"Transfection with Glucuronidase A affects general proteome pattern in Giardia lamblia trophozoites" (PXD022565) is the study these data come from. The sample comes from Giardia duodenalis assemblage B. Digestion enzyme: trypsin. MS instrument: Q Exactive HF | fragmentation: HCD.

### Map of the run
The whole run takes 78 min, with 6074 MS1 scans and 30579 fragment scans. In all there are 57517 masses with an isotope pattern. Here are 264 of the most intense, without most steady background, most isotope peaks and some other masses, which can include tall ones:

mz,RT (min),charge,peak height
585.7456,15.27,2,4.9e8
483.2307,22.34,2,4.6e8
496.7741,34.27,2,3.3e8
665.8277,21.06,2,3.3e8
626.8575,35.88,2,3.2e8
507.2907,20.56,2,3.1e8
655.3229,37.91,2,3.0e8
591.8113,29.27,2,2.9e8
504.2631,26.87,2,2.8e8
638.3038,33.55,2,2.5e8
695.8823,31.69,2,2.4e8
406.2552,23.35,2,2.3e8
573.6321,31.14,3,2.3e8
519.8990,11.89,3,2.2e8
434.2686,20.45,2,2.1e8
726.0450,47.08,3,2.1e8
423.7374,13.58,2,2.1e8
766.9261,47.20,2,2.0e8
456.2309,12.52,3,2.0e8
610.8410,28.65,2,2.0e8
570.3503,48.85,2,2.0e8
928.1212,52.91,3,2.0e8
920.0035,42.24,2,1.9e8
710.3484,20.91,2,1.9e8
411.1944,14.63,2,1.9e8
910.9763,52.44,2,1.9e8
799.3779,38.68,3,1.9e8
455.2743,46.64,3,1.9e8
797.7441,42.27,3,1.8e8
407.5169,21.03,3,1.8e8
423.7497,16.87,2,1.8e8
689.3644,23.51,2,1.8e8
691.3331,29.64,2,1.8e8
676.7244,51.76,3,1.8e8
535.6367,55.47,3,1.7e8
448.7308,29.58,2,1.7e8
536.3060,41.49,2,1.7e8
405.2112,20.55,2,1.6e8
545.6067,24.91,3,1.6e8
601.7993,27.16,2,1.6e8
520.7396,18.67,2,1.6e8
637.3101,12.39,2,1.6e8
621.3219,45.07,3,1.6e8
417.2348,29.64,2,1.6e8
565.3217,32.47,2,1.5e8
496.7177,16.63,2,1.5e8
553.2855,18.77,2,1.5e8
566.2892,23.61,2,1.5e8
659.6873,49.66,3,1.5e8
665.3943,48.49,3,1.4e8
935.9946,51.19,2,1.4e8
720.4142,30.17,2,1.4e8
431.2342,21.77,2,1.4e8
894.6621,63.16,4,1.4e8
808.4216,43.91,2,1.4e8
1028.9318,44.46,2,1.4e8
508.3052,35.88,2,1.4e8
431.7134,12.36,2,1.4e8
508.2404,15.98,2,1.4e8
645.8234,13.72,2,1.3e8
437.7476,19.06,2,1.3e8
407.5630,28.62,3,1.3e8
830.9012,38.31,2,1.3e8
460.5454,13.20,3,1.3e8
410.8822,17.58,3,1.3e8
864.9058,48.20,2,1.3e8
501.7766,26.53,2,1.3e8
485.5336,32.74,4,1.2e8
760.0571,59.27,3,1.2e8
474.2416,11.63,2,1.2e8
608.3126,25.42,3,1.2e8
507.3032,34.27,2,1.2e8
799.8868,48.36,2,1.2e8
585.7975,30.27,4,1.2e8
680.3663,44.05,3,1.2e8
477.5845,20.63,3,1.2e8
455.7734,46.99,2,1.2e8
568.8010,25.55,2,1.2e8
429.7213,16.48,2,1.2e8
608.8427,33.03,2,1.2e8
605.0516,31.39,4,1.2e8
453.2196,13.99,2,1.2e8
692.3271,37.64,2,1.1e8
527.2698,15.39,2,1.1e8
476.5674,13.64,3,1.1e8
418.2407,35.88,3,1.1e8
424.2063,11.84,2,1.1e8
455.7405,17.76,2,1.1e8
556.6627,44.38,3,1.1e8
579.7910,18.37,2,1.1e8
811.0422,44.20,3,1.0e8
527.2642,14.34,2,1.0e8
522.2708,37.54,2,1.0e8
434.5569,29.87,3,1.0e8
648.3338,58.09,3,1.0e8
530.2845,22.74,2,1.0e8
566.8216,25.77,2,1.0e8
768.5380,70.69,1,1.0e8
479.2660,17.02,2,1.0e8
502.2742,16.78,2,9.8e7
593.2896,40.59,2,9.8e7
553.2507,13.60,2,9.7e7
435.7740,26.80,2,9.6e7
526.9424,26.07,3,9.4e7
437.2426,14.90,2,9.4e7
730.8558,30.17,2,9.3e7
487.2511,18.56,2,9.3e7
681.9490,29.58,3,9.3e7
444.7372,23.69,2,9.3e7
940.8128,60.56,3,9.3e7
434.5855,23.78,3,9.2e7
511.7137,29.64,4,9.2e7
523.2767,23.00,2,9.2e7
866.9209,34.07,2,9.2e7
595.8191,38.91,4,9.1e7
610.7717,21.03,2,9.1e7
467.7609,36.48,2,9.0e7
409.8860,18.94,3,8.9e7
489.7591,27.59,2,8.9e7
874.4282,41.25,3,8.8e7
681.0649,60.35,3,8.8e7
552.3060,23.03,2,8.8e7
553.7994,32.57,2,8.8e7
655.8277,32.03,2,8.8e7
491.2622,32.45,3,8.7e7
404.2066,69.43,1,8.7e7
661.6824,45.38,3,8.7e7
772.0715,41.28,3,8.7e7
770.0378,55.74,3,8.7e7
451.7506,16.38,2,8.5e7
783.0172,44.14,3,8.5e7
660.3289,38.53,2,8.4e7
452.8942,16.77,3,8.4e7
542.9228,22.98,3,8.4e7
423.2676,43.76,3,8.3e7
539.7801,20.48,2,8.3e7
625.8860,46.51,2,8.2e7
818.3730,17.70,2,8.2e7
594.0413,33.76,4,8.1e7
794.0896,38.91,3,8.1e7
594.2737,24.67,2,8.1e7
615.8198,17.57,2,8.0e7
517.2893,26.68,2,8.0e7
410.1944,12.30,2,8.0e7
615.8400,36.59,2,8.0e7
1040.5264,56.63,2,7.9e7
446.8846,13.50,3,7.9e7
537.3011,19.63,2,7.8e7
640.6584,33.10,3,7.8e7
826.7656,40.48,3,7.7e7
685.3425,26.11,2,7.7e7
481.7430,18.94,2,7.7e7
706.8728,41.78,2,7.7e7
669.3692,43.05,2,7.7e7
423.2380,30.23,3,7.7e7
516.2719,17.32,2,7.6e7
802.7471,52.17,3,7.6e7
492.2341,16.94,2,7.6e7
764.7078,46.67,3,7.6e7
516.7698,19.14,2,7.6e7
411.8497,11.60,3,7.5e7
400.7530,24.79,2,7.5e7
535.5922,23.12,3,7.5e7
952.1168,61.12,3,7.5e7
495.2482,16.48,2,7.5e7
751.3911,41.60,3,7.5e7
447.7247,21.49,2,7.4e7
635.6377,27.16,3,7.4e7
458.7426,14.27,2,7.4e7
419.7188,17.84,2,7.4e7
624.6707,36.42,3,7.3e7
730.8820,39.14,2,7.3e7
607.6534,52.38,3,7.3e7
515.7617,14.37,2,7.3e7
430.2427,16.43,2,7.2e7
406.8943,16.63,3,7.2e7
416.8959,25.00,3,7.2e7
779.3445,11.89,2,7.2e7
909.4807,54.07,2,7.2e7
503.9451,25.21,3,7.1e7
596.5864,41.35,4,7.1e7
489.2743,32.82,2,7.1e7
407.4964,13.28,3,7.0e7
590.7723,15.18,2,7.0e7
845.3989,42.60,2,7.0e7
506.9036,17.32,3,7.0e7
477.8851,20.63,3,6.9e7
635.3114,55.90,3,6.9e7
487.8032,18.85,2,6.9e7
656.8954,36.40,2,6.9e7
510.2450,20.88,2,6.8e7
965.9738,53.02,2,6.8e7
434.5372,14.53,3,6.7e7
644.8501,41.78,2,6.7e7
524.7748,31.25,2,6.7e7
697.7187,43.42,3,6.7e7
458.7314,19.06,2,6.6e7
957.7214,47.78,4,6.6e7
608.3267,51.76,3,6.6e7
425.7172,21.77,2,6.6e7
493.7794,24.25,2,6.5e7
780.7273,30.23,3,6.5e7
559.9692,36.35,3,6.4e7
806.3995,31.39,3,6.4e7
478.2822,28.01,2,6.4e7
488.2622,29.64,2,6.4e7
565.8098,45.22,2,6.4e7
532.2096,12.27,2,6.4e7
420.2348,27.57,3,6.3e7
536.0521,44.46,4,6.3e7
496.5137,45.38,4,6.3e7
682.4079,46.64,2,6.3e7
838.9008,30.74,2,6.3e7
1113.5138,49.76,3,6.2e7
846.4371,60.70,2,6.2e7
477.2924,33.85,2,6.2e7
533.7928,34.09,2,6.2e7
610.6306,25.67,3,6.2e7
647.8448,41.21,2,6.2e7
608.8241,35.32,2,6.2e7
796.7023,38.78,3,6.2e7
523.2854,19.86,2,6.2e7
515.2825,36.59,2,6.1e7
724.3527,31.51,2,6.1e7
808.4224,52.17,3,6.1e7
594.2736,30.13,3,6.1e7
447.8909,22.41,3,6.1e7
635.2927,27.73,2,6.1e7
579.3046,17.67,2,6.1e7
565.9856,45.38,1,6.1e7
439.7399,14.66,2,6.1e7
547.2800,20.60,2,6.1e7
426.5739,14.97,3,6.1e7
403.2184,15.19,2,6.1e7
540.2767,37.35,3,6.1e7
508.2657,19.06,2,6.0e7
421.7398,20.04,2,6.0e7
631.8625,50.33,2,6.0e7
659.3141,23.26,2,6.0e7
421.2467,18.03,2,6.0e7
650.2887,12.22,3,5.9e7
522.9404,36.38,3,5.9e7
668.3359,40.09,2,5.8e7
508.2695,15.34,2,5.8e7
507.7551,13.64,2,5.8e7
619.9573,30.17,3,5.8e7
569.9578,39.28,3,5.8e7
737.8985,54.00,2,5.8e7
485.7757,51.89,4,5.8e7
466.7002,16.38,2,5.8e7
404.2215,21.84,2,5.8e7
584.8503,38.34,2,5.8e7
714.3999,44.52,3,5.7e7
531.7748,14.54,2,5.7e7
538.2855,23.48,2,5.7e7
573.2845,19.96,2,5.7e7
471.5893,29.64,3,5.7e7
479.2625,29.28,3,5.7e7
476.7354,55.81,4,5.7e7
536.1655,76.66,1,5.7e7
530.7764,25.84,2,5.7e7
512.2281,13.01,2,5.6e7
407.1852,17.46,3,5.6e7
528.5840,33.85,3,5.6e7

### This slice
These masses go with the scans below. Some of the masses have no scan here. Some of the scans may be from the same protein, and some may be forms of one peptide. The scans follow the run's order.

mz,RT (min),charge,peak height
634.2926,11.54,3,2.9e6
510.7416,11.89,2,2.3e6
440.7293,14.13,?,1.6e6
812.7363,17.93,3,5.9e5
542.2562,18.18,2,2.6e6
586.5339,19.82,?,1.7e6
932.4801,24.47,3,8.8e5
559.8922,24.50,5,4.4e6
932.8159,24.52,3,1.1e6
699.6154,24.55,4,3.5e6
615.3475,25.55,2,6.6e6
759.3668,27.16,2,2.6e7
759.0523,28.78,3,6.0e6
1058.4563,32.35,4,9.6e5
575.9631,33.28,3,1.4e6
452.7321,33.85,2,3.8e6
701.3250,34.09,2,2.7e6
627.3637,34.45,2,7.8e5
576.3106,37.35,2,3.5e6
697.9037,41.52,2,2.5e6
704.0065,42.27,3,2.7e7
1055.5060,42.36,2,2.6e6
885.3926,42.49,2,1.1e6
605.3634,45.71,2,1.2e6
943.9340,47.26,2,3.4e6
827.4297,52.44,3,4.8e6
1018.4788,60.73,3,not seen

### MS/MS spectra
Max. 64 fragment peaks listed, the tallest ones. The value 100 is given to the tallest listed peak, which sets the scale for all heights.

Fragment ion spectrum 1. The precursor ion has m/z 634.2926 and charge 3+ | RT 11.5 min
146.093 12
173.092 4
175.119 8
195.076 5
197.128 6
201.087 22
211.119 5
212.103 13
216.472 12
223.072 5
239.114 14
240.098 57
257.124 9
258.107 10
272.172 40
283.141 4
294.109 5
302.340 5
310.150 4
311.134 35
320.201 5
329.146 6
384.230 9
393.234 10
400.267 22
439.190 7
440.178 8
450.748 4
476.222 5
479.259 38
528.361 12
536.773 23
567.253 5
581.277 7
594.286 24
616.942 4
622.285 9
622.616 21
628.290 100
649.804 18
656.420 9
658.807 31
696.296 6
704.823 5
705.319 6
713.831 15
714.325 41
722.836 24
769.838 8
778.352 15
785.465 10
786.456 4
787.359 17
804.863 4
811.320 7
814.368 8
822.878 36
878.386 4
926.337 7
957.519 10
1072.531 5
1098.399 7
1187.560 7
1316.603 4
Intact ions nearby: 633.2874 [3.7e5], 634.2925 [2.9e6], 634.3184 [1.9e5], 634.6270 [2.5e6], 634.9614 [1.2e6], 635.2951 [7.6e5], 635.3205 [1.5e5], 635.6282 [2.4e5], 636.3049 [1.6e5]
Fragment ions: y1 at 175.12, y2 at 272.17, y3 at 400.27, y4 at 528.36, y5 at 656.42, y6 at 785.47, y6^2 at 393.23, y7^2 at 450.75, y8 at 957.52, y8^2 at 479.26, y9 at 1072.53, y9^2 at 536.77, y10 at 1187.56, y10^2 at 594.29, y11 at 1316.60, y11^2 at 658.81, y12^2 at 722.84, y13^2 at 787.36, y14^2 at 822.88, b2 at 257.12, y5-17^2 at 320.20, y6-18^2 at 384.23, y11-18^2 at 649.80, y12-18^2 at 713.83, y12-17^2 at 714.33, y13-18^2 at 778.35, y14-17^2 at 814.37, y15-17^2 at 878.39, b2-18 at 239.11, b2-17 at 240.10, b3-18 at 310.15, b3-17 at 311.13, b4-18 at 439.19, b4-17 at 440.18, b5-18 at 567.25, b6-18 at 696.30, b7-18 at 811.32, b10-18 at 1098.40, parent-18^3 at 628.29, int(AE-28) at 173.09, int(AE) at 201.09, int(EQ) at 258.11, int(QAE) at 329.15
Rank 1: QQAEQEDDGDEQKKPR
Assignment confidence: 99%

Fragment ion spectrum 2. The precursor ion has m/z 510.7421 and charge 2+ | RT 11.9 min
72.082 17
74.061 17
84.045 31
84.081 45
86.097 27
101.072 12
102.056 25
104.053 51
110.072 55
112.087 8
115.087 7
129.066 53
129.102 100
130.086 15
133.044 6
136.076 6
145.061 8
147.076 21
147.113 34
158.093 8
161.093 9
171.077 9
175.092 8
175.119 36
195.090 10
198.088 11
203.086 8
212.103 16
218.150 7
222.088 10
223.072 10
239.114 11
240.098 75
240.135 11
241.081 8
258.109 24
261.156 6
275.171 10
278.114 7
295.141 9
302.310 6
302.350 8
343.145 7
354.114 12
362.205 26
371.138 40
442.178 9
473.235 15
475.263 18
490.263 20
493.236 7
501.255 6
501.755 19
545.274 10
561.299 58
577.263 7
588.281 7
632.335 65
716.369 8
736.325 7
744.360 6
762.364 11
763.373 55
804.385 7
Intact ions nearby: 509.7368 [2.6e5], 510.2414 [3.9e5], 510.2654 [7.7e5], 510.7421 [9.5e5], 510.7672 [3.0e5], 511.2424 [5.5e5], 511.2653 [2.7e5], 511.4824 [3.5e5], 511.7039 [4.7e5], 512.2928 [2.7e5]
Fragment ions: y1 at 147.11, y2 at 218.15, y3 at 275.17, y4 at 362.21, y5 at 490.26, y6 at 561.30, y7 at 632.34, y8 at 763.37, b2 at 258.11, y1-18 at 129.10, y1-17 at 130.09, y5-17 at 473.24, b2-18 at 240.10, b2-17 at 241.08, b3-18 at 371.14, b4-18 at 442.18, a1 at 102.06, int(GA) at 129.07, int(SG) at 145.06, int(MA-28) at 175.09, int(MA) at 203.09, E-18 immonium at 84.05, K-17 immonium at 84.08, Q immonium at 101.07, M immonium at 104.05
Rank 1: EQMAAQSGAK
Assignment confidence: 99%

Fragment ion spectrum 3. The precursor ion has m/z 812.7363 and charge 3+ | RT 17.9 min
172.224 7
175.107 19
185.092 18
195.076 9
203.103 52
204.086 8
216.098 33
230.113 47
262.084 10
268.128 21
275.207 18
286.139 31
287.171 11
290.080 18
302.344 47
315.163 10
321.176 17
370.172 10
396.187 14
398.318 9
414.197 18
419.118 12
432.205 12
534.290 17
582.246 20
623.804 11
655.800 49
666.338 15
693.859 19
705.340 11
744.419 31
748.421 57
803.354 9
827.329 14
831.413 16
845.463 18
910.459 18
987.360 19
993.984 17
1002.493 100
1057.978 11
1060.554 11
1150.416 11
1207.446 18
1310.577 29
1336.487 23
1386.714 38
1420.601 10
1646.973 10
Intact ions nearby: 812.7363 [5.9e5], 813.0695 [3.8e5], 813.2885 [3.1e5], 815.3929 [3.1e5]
Fragment ions: y2 at 275.21, y5 at 534.29, y7 at 744.42, y8 at 845.46, y10 at 1060.55, y13 at 1386.71, y13^2 at 693.86, y16^2 at 831.41, y18^2 at 910.46, y20^2 at 1002.49, b2 at 203.10, b4 at 432.21, y20-17^2 at 993.98, b2-18 at 185.09, b3-18 at 286.14, b4-18 at 414.20, a2 at 175.11, int(SQ) at 216.10, int(TQ) at 230.11
Rank 1: TTTQPSSASSTPQTSQTPISGDKK as its M+1 isotope
Assignment confidence: 90%

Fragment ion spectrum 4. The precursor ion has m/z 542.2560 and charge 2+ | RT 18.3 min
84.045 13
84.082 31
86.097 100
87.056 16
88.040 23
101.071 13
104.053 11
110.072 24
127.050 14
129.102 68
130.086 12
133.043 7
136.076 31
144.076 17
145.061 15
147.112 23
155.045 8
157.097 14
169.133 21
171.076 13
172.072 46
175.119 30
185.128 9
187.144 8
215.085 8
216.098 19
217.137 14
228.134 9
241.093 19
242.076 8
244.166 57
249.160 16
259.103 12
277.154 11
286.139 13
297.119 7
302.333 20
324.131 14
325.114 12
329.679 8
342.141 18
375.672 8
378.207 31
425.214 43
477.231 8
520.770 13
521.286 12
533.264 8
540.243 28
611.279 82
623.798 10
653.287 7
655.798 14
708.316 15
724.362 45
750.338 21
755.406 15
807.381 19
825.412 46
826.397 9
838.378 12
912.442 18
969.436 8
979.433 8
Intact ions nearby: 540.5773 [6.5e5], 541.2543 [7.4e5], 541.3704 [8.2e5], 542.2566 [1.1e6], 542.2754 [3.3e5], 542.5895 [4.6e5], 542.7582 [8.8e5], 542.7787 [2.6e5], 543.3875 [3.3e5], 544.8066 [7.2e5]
Fragment ions: y1 at 175.12, y3 at 425.21, y4 at 540.24, y5 at 611.28, y6 at 724.36, y7 at 825.41, y8 at 912.44, b2 at 172.07, b3 at 259.10, b2-17 at 155.05, b3-18 at 241.09, b3-17 at 242.08, b4-18 at 342.14, a1 at 87.06, a2 at 144.08, int(GS-18) at 127.05, int(GS) at 145.06, int(IA) at 185.13, L/I immonium at 86.10, D immonium at 88.04, Y immonium at 136.08
Rank 1: NGSTIADSYR
Assignment confidence: 99%

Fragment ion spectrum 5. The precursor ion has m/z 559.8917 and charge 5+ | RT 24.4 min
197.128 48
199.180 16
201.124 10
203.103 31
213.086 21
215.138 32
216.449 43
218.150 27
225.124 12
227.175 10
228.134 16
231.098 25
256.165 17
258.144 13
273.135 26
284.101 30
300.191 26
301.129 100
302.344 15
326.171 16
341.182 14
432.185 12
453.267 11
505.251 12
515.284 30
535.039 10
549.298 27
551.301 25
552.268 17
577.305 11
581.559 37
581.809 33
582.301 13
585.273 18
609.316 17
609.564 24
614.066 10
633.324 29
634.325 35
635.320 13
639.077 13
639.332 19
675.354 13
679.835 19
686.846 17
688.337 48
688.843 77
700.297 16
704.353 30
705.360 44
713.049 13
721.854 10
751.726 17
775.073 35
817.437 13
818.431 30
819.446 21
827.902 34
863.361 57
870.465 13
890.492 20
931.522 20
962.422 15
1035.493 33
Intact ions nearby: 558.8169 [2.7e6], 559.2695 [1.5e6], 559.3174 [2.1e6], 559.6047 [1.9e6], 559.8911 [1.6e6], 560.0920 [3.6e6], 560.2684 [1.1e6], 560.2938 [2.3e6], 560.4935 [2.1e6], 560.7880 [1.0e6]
Fragment ions: y2 at 218.15, y5 at 515.28, y5^2 at 258.14, y10^2 at 549.30, y13^2 at 721.85, y15^2 at 827.90, y15^3 at 552.27, y18^3 at 675.35, y19^3 at 713.05, y21^3 at 775.07, y2-17 at 201.12, b2-18 at 225.12, b3-18 at 326.17, a2 at 215.14
Rank 1: ELTEADLIKKPDSEEPKNDKPAEAK
Assignment confidence: 90%

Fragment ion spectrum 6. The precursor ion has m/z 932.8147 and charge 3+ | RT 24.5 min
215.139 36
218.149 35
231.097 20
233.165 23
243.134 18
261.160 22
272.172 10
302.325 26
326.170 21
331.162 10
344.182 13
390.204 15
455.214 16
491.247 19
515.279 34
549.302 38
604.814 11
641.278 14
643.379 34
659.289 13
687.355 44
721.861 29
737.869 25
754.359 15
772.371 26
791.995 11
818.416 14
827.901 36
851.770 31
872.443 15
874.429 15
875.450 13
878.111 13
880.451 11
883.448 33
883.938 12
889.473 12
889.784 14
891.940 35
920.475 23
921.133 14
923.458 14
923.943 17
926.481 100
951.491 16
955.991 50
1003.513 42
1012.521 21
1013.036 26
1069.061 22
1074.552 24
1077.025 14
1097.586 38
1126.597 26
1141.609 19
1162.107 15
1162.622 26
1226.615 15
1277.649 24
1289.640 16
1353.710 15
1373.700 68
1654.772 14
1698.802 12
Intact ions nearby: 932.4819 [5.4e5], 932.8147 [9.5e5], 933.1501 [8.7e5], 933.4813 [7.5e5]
Fragment ions: y2 at 218.15, y5 at 515.28, y6 at 643.38, y8 at 872.44, y10 at 1097.59, y10^2 at 549.30, y11 at 1226.62, y13^2 at 721.86, y15 at 1654.77, y15^2 at 827.90, y16^2 at 891.94, y17^2 at 955.99, y18^2 at 1012.52, y19^2 at 1069.06, y20^2 at 1126.60, y21^2 at 1162.11, y23^3 at 851.77, b2 at 243.13, b3 at 344.18, b6 at 659.29, b7 at 772.37, b12 at 1353.71, b19^2 at 1077.03, b23^2 at 1289.64, y11-18^2 at 604.81, y16-17^2 at 883.45, y18-18^2 at 1003.51, b3-18 at 326.17, b4-18 at 455.21, b6-18 at 641.28, b7-18 at 754.36, a2 at 215.14, parent-18^3 at 926.48, int(TE) at 231.10
Rank 1: ELTEADLIKKPDSEEPKNDKPAEAK as its M+1 isotope
Assignment confidence: 99%

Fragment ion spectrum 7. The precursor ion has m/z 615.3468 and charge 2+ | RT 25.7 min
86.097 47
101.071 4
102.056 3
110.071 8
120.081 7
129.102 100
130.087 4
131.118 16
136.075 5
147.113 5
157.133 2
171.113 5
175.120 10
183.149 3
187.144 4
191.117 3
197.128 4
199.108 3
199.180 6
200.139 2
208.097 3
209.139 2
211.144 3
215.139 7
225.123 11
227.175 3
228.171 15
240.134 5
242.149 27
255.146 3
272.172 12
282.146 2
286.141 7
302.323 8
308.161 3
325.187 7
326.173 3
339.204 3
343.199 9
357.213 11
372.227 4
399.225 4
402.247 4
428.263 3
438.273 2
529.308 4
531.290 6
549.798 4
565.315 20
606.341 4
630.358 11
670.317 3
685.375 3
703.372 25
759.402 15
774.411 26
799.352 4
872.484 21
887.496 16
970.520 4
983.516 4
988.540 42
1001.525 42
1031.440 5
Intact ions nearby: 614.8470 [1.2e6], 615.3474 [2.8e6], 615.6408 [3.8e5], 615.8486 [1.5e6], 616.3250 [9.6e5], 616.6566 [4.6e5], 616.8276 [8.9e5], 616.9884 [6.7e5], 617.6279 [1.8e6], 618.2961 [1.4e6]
Fragment ions: y1 at 175.12, y2 at 272.17, y4 at 428.26, y5 at 529.31, y7 at 703.37, y8 at 774.41, y9 at 887.50, y10 at 988.54, b2 at 242.15, b3 at 343.20, y2-17 at 255.15, y7-18 at 685.38, y10-18 at 970.52, y11-18^2 at 549.80, b2-17 at 225.12, b3-18 at 325.19, b3-17 at 326.17, b4-18 at 438.27, parent-18^2 at 606.34, L/I immonium at 86.10, Q immonium at 101.07
Rank 1: LQTLASSTGVPR
Assignment confidence: 99%

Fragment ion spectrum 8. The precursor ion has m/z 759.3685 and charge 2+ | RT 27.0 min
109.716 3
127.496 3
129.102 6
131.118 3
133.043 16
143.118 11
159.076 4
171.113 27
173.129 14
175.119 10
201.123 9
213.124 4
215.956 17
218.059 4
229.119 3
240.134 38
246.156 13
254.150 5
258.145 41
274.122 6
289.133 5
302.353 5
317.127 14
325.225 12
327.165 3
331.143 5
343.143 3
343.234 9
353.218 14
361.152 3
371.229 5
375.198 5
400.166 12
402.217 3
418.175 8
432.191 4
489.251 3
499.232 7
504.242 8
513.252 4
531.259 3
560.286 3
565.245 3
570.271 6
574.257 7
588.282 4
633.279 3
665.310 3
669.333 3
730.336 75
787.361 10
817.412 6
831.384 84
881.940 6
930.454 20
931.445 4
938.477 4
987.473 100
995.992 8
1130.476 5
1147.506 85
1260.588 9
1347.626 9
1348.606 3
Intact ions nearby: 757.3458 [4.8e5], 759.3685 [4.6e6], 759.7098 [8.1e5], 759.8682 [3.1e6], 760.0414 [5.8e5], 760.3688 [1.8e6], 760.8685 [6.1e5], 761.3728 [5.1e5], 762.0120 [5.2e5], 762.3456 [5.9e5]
Fragment ions: y1 at 175.12, y2 at 246.16, y3 at 375.20, y4 at 504.24, y5 at 633.28, y6 at 730.34, y7 at 831.38, y8 at 930.45, y9 at 987.47, y10 at 1147.51, y10^2 at 574.26, y11 at 1260.59, y12 at 1347.63, b2 at 171.11, b3 at 258.15, b4 at 371.23, b5 at 531.26, b6 at 588.28, y10-17 at 1130.48, y10-18^2 at 565.25, y12-18^2 at 665.31, b3-18 at 240.13, b4-18 at 353.22, b5-18 at 513.25, b6-18 at 570.27, b7-18 at 669.33, a2 at 143.12, a4 at 343.23, a6 at 560.29, int(AS) at 159.08, int(SL-28) at 173.13, int(SL) at 201.12, int(C(+57.02)G) at 218.06, int(LC(+57.02)) at 274.12, int(C(+57.02)GV) at 317.13, int(LC(+57.02)G) at 331.14, int(SLC(+57.02)-18) at 343.14, int(SLC(+57.02)) at 361.15, int(SLC(+57.02)G) at 418.18, int(ASLC(+57.02)) at 432.19, C(cam) immonium at 133.04
Rank 1: VASLC(+57.02)GVTPEEEAR
Assignment confidence: 99%

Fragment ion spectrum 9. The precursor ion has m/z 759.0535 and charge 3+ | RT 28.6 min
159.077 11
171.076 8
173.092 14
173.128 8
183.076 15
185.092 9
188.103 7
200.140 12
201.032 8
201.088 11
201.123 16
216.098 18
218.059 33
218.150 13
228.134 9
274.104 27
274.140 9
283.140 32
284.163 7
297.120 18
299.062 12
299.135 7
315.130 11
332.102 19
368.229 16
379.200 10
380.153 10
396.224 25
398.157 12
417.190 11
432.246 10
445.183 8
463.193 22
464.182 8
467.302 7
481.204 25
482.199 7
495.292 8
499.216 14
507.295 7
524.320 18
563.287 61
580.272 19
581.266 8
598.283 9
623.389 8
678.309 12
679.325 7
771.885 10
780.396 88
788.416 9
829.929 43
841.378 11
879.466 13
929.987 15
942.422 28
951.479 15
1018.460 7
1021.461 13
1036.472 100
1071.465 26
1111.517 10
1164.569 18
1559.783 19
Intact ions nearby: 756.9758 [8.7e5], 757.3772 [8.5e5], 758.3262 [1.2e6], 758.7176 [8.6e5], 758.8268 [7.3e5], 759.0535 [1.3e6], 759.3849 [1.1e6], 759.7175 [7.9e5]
Fragment ions: none
Rank 1: no peptide assigned

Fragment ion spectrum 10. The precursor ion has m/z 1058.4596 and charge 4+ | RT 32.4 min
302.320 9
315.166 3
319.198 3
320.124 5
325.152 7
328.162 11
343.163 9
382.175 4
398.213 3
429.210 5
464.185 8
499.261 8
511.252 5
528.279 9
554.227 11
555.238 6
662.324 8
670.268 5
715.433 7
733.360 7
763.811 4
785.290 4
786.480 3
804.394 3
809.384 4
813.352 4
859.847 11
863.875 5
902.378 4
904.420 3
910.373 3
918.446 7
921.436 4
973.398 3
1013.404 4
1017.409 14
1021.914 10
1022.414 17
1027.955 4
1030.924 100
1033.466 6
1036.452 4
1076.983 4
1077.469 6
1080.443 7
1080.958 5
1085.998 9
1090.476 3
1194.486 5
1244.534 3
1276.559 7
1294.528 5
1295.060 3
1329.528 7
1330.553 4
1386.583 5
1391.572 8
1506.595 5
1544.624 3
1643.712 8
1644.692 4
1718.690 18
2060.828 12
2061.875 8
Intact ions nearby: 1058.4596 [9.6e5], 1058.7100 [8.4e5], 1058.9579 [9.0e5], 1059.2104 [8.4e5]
Fragment ions: y3 at 398.21, y4 at 499.26, y5 at 662.32, y6 at 733.36, y7 at 804.39, y8 at 918.45, y9 at 1033.47, y11 at 1276.56, y12 at 1391.57, y13 at 1506.60, y15 at 1718.69, y15^2 at 859.85, y16^2 at 910.37, y19 at 2060.83, y19^2 at 1030.92, y20^2 at 1080.44, y22^2 at 1194.49, b3 at 382.18, b5 at 554.23, b8 at 902.38, b9 at 1017.41, b12 at 1329.53, b13 at 1386.58, b15 at 1544.62, b16 at 1643.71, b20^2 at 1036.45, b21^2 at 1086.00, y18-18^2 at 973.40, y19-18^2 at 1021.91, y19-17^2 at 1022.41, b15-18^2 at 763.81, b16-18^2 at 813.35, b17-18^2 at 863.88, b20-17^2 at 1027.96, b21-18^2 at 1076.98, b21-17^2 at 1077.47, int(TVN) at 315.17, int(FGD) at 320.12, int(VNN) at 328.16, int(PGST) at 343.16, int(TVNN) at 429.21, int(DPHN) at 464.19, int(PGSTPD) at 555.24
Rank 1: YAFGDPHNDPSQGGTVTVNNVPGSTPDDDNEDNAAYTNHK
Assignment confidence: 99%

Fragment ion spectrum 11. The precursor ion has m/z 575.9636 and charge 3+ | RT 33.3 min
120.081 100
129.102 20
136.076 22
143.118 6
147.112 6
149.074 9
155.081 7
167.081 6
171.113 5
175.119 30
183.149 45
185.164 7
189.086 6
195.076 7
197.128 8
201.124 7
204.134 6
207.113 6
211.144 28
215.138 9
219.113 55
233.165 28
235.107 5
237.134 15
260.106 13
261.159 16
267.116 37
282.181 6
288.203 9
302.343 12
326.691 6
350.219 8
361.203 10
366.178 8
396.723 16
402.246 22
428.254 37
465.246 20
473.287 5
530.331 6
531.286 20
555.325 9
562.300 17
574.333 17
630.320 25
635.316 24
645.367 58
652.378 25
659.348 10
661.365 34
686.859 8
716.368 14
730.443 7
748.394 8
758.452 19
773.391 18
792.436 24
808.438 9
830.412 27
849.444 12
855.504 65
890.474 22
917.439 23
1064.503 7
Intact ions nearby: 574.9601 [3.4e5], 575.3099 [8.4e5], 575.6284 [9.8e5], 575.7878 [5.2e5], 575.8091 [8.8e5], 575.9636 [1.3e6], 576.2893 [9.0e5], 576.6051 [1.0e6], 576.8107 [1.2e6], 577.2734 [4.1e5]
Fragment ions: y1 at 175.12, y2 at 288.20, y4 at 402.25, y5 at 531.29, y6 at 659.35, y7 at 716.37, y8 at 773.39, y9 at 830.41, y10 at 917.44, y11 at 1064.50, b2 at 237.13, b3 at 350.22, b4 at 465.25, b5 at 562.30, b6 at 661.37, b7 at 808.44, int(HLD) at 366.18, F immonium at 120.08
Rank 1: VHLDPVFSGGGQEGGIR as its M+1 isotope
Assignment confidence: 99%

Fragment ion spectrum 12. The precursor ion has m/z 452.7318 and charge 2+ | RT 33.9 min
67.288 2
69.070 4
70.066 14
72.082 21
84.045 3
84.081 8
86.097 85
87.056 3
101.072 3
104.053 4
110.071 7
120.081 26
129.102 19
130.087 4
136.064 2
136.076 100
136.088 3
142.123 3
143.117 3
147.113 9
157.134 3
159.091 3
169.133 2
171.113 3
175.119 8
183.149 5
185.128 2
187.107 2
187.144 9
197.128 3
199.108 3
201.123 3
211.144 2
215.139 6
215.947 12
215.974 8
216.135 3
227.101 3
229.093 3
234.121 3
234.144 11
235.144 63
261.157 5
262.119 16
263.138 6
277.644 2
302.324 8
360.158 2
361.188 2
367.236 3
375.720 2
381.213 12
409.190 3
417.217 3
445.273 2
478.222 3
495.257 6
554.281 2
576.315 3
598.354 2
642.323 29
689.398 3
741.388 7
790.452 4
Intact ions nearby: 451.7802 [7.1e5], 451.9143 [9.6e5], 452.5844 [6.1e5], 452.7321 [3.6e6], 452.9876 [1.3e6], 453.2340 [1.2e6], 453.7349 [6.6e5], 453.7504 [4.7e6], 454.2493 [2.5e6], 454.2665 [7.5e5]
Fragment ions: y1 at 147.11, y2 at 234.14, y3 at 381.21, y4 at 495.26, y5 at 642.32, y6 at 741.39, b2 at 263.14, y1-18 at 129.10, y1-17 at 130.09, y2-18 at 216.14, a2 at 235.14, int(FN-28) at 234.12, int(FN) at 262.12, int(VFN) at 361.19, V immonium at 72.08, K-17 immonium at 84.08, N immonium at 87.06, F immonium at 120.08, Y immonium at 136.08
Rank 1: YVFNFSK
Assignment confidence: 99%

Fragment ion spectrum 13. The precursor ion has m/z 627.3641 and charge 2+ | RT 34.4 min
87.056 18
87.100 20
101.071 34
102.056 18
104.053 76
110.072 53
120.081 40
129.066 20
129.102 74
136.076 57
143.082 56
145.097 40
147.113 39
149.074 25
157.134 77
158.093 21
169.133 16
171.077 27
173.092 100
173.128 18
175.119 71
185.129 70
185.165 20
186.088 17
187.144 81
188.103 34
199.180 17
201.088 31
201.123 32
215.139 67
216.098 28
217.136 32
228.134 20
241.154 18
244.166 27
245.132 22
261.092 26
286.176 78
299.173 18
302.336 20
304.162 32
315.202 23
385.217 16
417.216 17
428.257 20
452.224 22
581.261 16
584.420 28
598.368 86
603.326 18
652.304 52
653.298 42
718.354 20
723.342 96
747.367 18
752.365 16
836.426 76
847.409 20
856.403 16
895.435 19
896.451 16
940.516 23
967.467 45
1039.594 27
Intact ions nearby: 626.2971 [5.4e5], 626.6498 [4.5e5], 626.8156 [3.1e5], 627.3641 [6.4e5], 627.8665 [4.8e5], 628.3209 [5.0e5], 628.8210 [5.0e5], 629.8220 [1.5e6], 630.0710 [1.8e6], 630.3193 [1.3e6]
Fragment ions: y1 at 175.12, y6 at 598.37, y9 at 940.52, y10 at 1039.59, b2 at 215.14, y1-17 at 158.09, a2 at 187.14, Q immonium at 101.07
Rank 1: TIVDQVPGGVIR
Assignment confidence: 90%

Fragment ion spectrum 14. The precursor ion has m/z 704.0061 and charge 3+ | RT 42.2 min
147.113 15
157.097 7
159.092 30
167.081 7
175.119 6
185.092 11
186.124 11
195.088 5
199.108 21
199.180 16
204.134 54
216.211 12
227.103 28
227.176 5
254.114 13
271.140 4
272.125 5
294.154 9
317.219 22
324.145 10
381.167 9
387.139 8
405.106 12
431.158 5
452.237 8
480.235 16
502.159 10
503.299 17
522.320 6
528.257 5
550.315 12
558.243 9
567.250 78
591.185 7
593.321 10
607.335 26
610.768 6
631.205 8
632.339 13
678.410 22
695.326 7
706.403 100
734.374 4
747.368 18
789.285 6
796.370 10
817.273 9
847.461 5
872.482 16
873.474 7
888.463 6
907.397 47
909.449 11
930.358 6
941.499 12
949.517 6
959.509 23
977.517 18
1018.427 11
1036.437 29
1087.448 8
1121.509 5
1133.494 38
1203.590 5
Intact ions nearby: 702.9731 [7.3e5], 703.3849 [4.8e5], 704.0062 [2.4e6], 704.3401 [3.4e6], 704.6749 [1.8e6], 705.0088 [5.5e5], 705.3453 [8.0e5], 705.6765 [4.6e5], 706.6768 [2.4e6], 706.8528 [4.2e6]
Fragment ions: y1 at 147.11, y2 at 204.13, y3 at 317.22, y4 at 503.30, y5 at 632.34, y6 at 747.37, y7 at 907.40, y8 at 1036.44, y9 at 1133.49, y9^2 at 567.25, y10^2 at 610.77, b2 at 227.18, b4 at 550.32, b5 at 607.34, b6 at 706.40, b9 at 977.52, y2-18 at 186.12, y8-18 at 1018.43, y9-18^2 at 558.24, b8-18 at 872.48, b9-18 at 959.51, a2 at 199.18, a4 at 522.32, a6 at 678.41, int(GV) at 157.10, int(PS-18) at 167.08, int(PS) at 185.09, int(HG) at 195.09, int(PE-28) at 199.11, int(PE) at 227.10, int(PSS-18) at 254.11, int(PSS) at 272.13, int(HGV) at 294.15, int(WH) at 324.15, int(WHG) at 381.17, int(EC(+57.02)D) at 405.11, int(DEW) at 431.16, int(WHGV) at 480.24, int(PEC(+57.02)D) at 502.16, int(C(+57.02)DEW) at 591.19, int(PEC(+57.02)DE) at 631.21, W immonium at 159.09
Rank 1: LIWHGVPSSPEC(+57.02)DEWLGK
Assignment confidence: 99%

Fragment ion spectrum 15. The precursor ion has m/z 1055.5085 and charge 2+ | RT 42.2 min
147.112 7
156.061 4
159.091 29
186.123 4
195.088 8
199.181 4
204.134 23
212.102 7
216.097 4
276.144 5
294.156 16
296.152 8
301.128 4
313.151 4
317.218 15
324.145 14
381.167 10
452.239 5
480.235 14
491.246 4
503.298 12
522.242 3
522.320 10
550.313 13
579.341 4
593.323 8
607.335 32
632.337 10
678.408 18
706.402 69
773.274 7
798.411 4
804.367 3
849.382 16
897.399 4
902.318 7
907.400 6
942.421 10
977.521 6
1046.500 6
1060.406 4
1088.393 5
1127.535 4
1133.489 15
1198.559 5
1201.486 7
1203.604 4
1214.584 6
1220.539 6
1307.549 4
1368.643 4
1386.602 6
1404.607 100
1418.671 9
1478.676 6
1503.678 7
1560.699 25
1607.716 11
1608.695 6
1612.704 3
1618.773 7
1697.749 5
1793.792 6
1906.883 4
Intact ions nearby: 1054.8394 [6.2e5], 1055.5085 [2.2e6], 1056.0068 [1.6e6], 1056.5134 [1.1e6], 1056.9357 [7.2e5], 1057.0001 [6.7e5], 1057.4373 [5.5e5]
The same neutral mass as scan 14, in a different charge state and at about the same time. The peaks in common include scan 14's b9, y1, y2, y3, y4, y5, y7 and y9.
Fragment ions: y1 at 147.11, y2 at 204.13, y3 at 317.22, y4 at 503.30, y5 at 632.34, y7 at 907.40, y9 at 1133.49, y11 at 1307.55, y12 at 1404.61, y13 at 1503.68, y14 at 1560.70, y15 at 1697.75, y15^2 at 849.38, y16^2 at 942.42, b4 at 550.31, b5 at 607.34, b6 at 706.40, b9 at 977.52, b11 at 1203.60, b13 at 1478.68, b14 at 1607.72, b14^2 at 804.37, b15 at 1793.79, b15^2 at 897.40, b16 at 1906.88, y2-18 at 186.12, y12-18 at 1386.60, a2 at 199.18, a4 at 522.32, a5 at 579.34, a6 at 678.41, parent-18^2 at 1046.50, int(HG) at 195.09, int(HGV) at 294.16, int(WH-28) at 296.15, int(WH) at 324.15, int(WHG) at 381.17, int(WHGV) at 480.24, W immonium at 159.09
Rank 1: LIWHGVPSSPEC(+57.02)DEWLGK
Assignment confidence: 99%

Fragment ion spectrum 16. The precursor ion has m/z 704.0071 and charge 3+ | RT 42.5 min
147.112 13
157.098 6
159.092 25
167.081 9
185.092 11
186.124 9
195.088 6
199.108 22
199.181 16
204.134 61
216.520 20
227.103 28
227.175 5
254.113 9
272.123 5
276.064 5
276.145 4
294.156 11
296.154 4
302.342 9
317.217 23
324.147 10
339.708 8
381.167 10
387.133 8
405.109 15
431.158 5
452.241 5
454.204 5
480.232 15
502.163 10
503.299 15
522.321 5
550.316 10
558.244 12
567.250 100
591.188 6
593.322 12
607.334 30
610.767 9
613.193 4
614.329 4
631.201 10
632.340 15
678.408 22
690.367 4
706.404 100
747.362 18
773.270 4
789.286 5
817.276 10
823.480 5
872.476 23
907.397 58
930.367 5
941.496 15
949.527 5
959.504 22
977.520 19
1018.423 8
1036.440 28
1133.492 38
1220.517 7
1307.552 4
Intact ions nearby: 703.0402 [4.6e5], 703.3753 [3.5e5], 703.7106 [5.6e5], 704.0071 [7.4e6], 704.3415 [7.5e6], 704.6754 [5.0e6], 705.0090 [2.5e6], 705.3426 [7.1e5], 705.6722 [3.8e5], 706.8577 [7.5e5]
Same neutral mass as scan 15, in a different charge state and at about the same time. Recurring here: scan 15's y1, y2, y3, y4, y5, y7, y9 and y11.
Fragment ions: y1 at 147.11, y2 at 204.13, y3 at 317.22, y4 at 503.30, y5 at 632.34, y6 at 747.36, y7 at 907.40, y7^2 at 454.20, y8 at 1036.44, y9 at 1133.49, y9^2 at 567.25, y10 at 1220.52, y10^2 at 610.77, y11 at 1307.55, b2 at 227.18, b4 at 550.32, b5 at 607.33, b6 at 706.40, b9 at 977.52, y2-18 at 186.12, y5-18 at 614.33, y8-18 at 1018.42, y9-18^2 at 558.24, b8-18 at 872.48, b9-18 at 959.50, a2 at 199.18, a4 at 522.32, a6 at 678.41, a9 at 949.53, int(GV) at 157.10, int(PS-18) at 167.08, int(PS) at 185.09, int(HG) at 195.09, int(PE-28) at 199.11, int(PE) at 227.10, int(PSS-18) at 254.11, int(PSS) at 272.12, int(C(+57.02)D) at 276.06, int(HGV) at 294.16, int(WH) at 324.15, int(WHG) at 381.17, int(PEC(+57.02)) at 387.13, int(EC(+57.02)D) at 405.11, int(DEW) at 431.16, int(WHGV) at 480.23, int(PEC(+57.02)D) at 502.16, int(C(+57.02)DEW) at 591.19, int(PEC(+57.02)DE) at 631.20, W immonium at 159.09
Rank 1: LIWHGVPSSPEC(+57.02)DEWLGK
Assignment confidence: 99%

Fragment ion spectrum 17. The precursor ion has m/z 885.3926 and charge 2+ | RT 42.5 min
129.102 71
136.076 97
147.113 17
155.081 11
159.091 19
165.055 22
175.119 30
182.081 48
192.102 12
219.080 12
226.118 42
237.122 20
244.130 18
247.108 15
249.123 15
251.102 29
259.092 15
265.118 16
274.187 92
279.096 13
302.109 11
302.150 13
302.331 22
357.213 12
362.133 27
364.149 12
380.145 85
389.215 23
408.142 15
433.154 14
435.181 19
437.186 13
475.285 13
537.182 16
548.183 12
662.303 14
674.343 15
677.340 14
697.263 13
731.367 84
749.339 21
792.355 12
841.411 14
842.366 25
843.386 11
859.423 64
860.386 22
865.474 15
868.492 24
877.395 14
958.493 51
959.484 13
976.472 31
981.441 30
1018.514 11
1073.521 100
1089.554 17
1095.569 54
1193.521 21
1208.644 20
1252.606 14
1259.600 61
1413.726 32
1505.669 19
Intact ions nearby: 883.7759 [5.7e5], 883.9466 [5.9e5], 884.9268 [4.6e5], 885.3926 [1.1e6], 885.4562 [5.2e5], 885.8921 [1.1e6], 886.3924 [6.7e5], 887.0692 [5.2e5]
Fragment ions: y1 at 175.12, y2 at 274.19, y3 at 389.22, y6 at 674.34, y7 at 731.37, y8 at 859.42, y9 at 958.49, y10 at 1073.52, y11 at 1259.60, y13 at 1505.67, b2 at 265.12, b3 at 380.15, b5 at 697.26, y8-18 at 841.41, b2-18 at 247.11, b3-18 at 362.13, a2 at 237.12, int(DMW) at 433.15, int(DMWD) at 548.18, Y immonium at 136.08, W immonium at 159.09
Rank 1: YTDMWDVQGGLDDVR
Assignment confidence: 99%

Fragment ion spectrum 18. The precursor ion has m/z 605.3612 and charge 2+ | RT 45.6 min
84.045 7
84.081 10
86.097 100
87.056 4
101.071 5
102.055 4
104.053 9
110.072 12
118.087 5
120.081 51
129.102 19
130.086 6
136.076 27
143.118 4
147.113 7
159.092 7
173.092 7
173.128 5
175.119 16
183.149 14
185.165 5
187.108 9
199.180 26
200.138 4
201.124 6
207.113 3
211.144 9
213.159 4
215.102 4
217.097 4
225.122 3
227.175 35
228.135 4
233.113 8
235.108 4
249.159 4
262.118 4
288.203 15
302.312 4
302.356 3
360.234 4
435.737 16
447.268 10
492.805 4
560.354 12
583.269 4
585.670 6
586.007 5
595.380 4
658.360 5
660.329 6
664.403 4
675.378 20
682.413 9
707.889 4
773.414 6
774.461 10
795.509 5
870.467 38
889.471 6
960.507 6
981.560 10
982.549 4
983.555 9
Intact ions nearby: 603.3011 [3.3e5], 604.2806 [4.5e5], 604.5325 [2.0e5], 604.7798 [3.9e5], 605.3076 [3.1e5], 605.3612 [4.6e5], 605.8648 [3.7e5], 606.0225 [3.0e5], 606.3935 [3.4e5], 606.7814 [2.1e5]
Fragment ions: y1 at 175.12, y2 at 288.20, y5 at 660.33, y6 at 773.41, y7 at 870.47, y7^2 at 435.74, y8 at 983.56, b2 at 227.18, a2 at 199.18, int(PLEQD) at 583.27, E-18 immonium at 84.05, L/I immonium at 86.10, Q immonium at 101.07, E immonium at 102.06
Rank 1: ILLPLEQDLR
Assignment confidence: 99%

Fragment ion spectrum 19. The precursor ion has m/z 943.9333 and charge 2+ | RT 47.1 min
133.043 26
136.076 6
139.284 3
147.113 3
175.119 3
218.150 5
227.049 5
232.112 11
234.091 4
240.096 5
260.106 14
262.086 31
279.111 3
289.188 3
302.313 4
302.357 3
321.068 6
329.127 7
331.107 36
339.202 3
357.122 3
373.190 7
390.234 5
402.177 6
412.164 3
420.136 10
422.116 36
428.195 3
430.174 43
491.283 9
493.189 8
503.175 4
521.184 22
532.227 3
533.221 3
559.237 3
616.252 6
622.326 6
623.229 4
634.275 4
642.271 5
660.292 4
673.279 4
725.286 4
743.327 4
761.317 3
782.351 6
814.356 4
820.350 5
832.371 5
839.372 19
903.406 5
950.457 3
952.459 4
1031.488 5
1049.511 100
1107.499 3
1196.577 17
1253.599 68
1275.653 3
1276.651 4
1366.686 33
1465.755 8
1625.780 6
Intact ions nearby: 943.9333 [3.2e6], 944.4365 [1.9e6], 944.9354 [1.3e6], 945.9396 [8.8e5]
Fragment ions: y1 at 147.11, y2 at 218.15, y3 at 289.19, y4 at 390.23, y5 at 491.28, y6 at 622.33, y7 at 782.35, y8 at 839.37, y9 at 952.46, y10 at 1049.51, y11 at 1196.58, y12 at 1253.60, y13 at 1366.69, y14 at 1465.76, y15 at 1625.78, b2 at 262.09, b3 at 422.12, b4 at 521.18, b5 at 634.28, b4-18 at 503.18, b5-18 at 616.25, b6-18 at 673.28, b7-18 at 820.35, a2 at 234.09, a4 at 493.19, int(C(+57.02)V-28) at 232.11, int(C(+57.02)V) at 260.11, int(C(+57.02)C(+57.02)) at 321.07, int(C(+57.02)VI) at 373.19, int(C(+57.02)C(+57.02)V) at 420.14, int(PLGC(+57.02)) at 428.20, int(C(+57.02)C(+57.02)VI) at 533.22, int(PLGC(+57.02)M) at 559.24, C(cam) immonium at 133.04
Rank 1: TC(+57.02)C(+57.02)VIGFPLGC(+57.02)MTTAAK
Assignment confidence: 99%

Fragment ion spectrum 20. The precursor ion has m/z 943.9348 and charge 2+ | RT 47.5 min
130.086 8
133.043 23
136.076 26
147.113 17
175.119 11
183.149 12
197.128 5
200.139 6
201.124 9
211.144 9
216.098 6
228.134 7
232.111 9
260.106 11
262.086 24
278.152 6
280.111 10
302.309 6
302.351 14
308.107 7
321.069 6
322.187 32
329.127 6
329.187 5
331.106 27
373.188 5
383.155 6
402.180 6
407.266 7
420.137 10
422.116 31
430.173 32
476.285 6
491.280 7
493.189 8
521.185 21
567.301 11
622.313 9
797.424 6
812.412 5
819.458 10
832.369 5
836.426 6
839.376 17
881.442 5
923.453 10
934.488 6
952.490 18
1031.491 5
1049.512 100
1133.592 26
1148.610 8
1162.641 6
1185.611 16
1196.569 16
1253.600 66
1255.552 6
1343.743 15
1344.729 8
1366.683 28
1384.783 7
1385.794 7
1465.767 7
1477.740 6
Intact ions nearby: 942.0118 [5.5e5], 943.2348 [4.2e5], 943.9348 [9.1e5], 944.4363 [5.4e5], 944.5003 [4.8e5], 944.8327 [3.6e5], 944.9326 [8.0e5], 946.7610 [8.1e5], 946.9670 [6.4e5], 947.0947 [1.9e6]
The same precursor as scan 19 and at about the same time. The peaks in common include that scan's y1, y5, y8, y10, y11, y12, y13 and y14.
Fragment ions: y1 at 147.11, y5 at 491.28, y8 at 839.38, y10 at 1049.51, y11 at 1196.57, y12 at 1253.60, y13 at 1366.68, y14 at 1465.77, b2 at 262.09, b3 at 422.12, b4 at 521.19, y1-17 at 130.09, y2-18 at 200.14, y2-17 at 201.12, y10-18 at 1031.49, a4 at 493.19, int(PL-28) at 183.15, int(PL) at 211.14, int(C(+57.02)V-28) at 232.11, int(C(+57.02)V) at 260.11, int(C(+57.02)C(+57.02)) at 321.07, int(C(+57.02)VI) at 373.19, int(C(+57.02)C(+57.02)V) at 420.14, C(cam) immonium at 133.04
Rank 1: TC(+57.02)C(+57.02)VIGFPLGC(+57.02)MTTAAK
Assignment confidence: 99%

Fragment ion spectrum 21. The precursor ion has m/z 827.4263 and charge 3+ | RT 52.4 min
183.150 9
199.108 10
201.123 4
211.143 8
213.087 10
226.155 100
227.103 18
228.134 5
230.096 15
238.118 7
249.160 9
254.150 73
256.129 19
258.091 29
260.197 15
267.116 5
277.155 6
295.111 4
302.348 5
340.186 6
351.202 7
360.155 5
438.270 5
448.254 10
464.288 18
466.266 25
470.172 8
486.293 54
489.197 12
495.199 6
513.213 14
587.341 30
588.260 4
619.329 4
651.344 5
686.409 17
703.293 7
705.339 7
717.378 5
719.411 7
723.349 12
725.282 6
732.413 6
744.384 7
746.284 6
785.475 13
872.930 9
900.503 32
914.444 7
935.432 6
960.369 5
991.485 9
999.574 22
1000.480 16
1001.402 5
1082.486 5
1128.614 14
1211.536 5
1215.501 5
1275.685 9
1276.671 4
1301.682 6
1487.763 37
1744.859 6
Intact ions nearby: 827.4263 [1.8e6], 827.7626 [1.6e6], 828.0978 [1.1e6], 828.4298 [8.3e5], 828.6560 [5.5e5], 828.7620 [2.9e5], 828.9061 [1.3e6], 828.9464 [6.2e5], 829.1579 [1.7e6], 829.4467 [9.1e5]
Fragment ions: y7 at 717.38, b2 at 277.16, y16-18 at 1744.86, y16-18^2 at 872.93, a2 at 249.16
Rank 1: LYTPAATGLYMTMHLVGPTSVEK
Assignment confidence: 60%
Competing matches: PSAC(+57.02)LAPFPAILNQTSTKHDRR (confidence 10%)
More than one sequence is compatible with the scan.

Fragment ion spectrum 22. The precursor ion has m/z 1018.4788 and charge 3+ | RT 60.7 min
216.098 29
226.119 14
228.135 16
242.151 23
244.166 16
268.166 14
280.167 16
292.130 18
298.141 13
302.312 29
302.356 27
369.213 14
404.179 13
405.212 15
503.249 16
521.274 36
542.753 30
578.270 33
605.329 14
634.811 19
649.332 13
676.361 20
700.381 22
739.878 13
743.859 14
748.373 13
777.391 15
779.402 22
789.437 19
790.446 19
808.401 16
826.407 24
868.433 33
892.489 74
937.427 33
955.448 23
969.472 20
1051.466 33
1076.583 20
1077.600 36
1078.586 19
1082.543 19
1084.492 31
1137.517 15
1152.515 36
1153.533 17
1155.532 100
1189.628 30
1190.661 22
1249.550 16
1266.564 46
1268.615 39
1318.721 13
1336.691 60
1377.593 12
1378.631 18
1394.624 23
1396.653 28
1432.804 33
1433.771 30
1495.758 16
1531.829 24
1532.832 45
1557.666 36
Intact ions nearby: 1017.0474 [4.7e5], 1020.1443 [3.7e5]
Fragment ions: y4 at 521.27, y5 at 649.33, y6 at 777.39, y7 at 937.43, y8 at 1051.47, y9 at 1152.52, y10 at 1266.56, y11 at 1394.62, y12 at 1557.67, b4^2 at 226.12, b7 at 826.41, b8 at 955.45, b9 at 1084.49, b9^2 at 542.75, b10 at 1155.53, b10^2 at 578.27, b11 at 1268.62, b11^2 at 634.81, b12 at 1396.65, b13 at 1495.76, b13^2 at 748.37, y11-17 at 1377.59, b7-18 at 808.40, b10-18 at 1137.52, int(NT) at 216.10, int(QV) at 228.14, int(IQ) at 242.15, int(YQ) at 292.13
Rank 1: EAIHDFIEEAIQVYQNTNC(+57.02)QQC(+57.02)TIK as its M+1 isotope
Assignment confidence: 99%

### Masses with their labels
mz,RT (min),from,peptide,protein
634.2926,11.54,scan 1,QQAEQEDDGDEQKKPR,-
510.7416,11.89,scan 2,EQMAAQSGAK,-
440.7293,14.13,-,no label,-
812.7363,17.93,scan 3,TTTQPSSASSTPQTSQTPISGDKK as its M+1 isotope,-
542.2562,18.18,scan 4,NGSTIADSYR,-
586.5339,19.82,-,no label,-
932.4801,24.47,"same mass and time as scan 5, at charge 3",ELTEADLIKKPDSEEPKNDKPAEAK,-
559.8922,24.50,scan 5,ELTEADLIKKPDSEEPKNDKPAEAK,-
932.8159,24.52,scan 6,ELTEADLIKKPDSEEPKNDKPAEAK as its M+1 isotope,-
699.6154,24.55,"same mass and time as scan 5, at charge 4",ELTEADLIKKPDSEEPKNDKPAEAK,-
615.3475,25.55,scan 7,LQTLASSTGVPR,-
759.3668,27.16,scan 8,VASLC(+57.02)GVTPEEEAR,-
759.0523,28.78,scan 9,no label,-
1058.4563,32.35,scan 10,YAFGDPHNDPSQGGTVTVNNVPGSTPDDDNEDNAAYTNHK,-
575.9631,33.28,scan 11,VHLDPVFSGGGQEGGIR as its M+1 isotope,-
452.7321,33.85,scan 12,YVFNFSK,-
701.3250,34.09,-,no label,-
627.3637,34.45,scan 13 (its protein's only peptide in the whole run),TIVDQVPGGVIR,Cilia- and flagella-associated protein 251 (A0A132NNF2) (rests on one peptide)
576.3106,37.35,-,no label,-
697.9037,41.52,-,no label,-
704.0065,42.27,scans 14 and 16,LIWHGVPSSPEC(+57.02)DEWLGK,-
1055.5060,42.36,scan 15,LIWHGVPSSPEC(+57.02)DEWLGK,-
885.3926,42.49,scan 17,YTDMWDVQGGLDDVR,-
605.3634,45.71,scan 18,ILLPLEQDLR,-
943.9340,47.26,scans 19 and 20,TC(+57.02)C(+57.02)VIGFPLGC(+57.02)MTTAAK,-
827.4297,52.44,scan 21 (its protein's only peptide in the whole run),LYTPAATGLYMTMHLVGPTSVEK (uncertain),"Uncharacterized protein (A0A132NXG5), if the peptide is right (rests on one peptide)"
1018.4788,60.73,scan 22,EAIHDFIEEAIQVYQNTNC(+57.02)QQC(+57.02)TIK as its M+1 isotope,-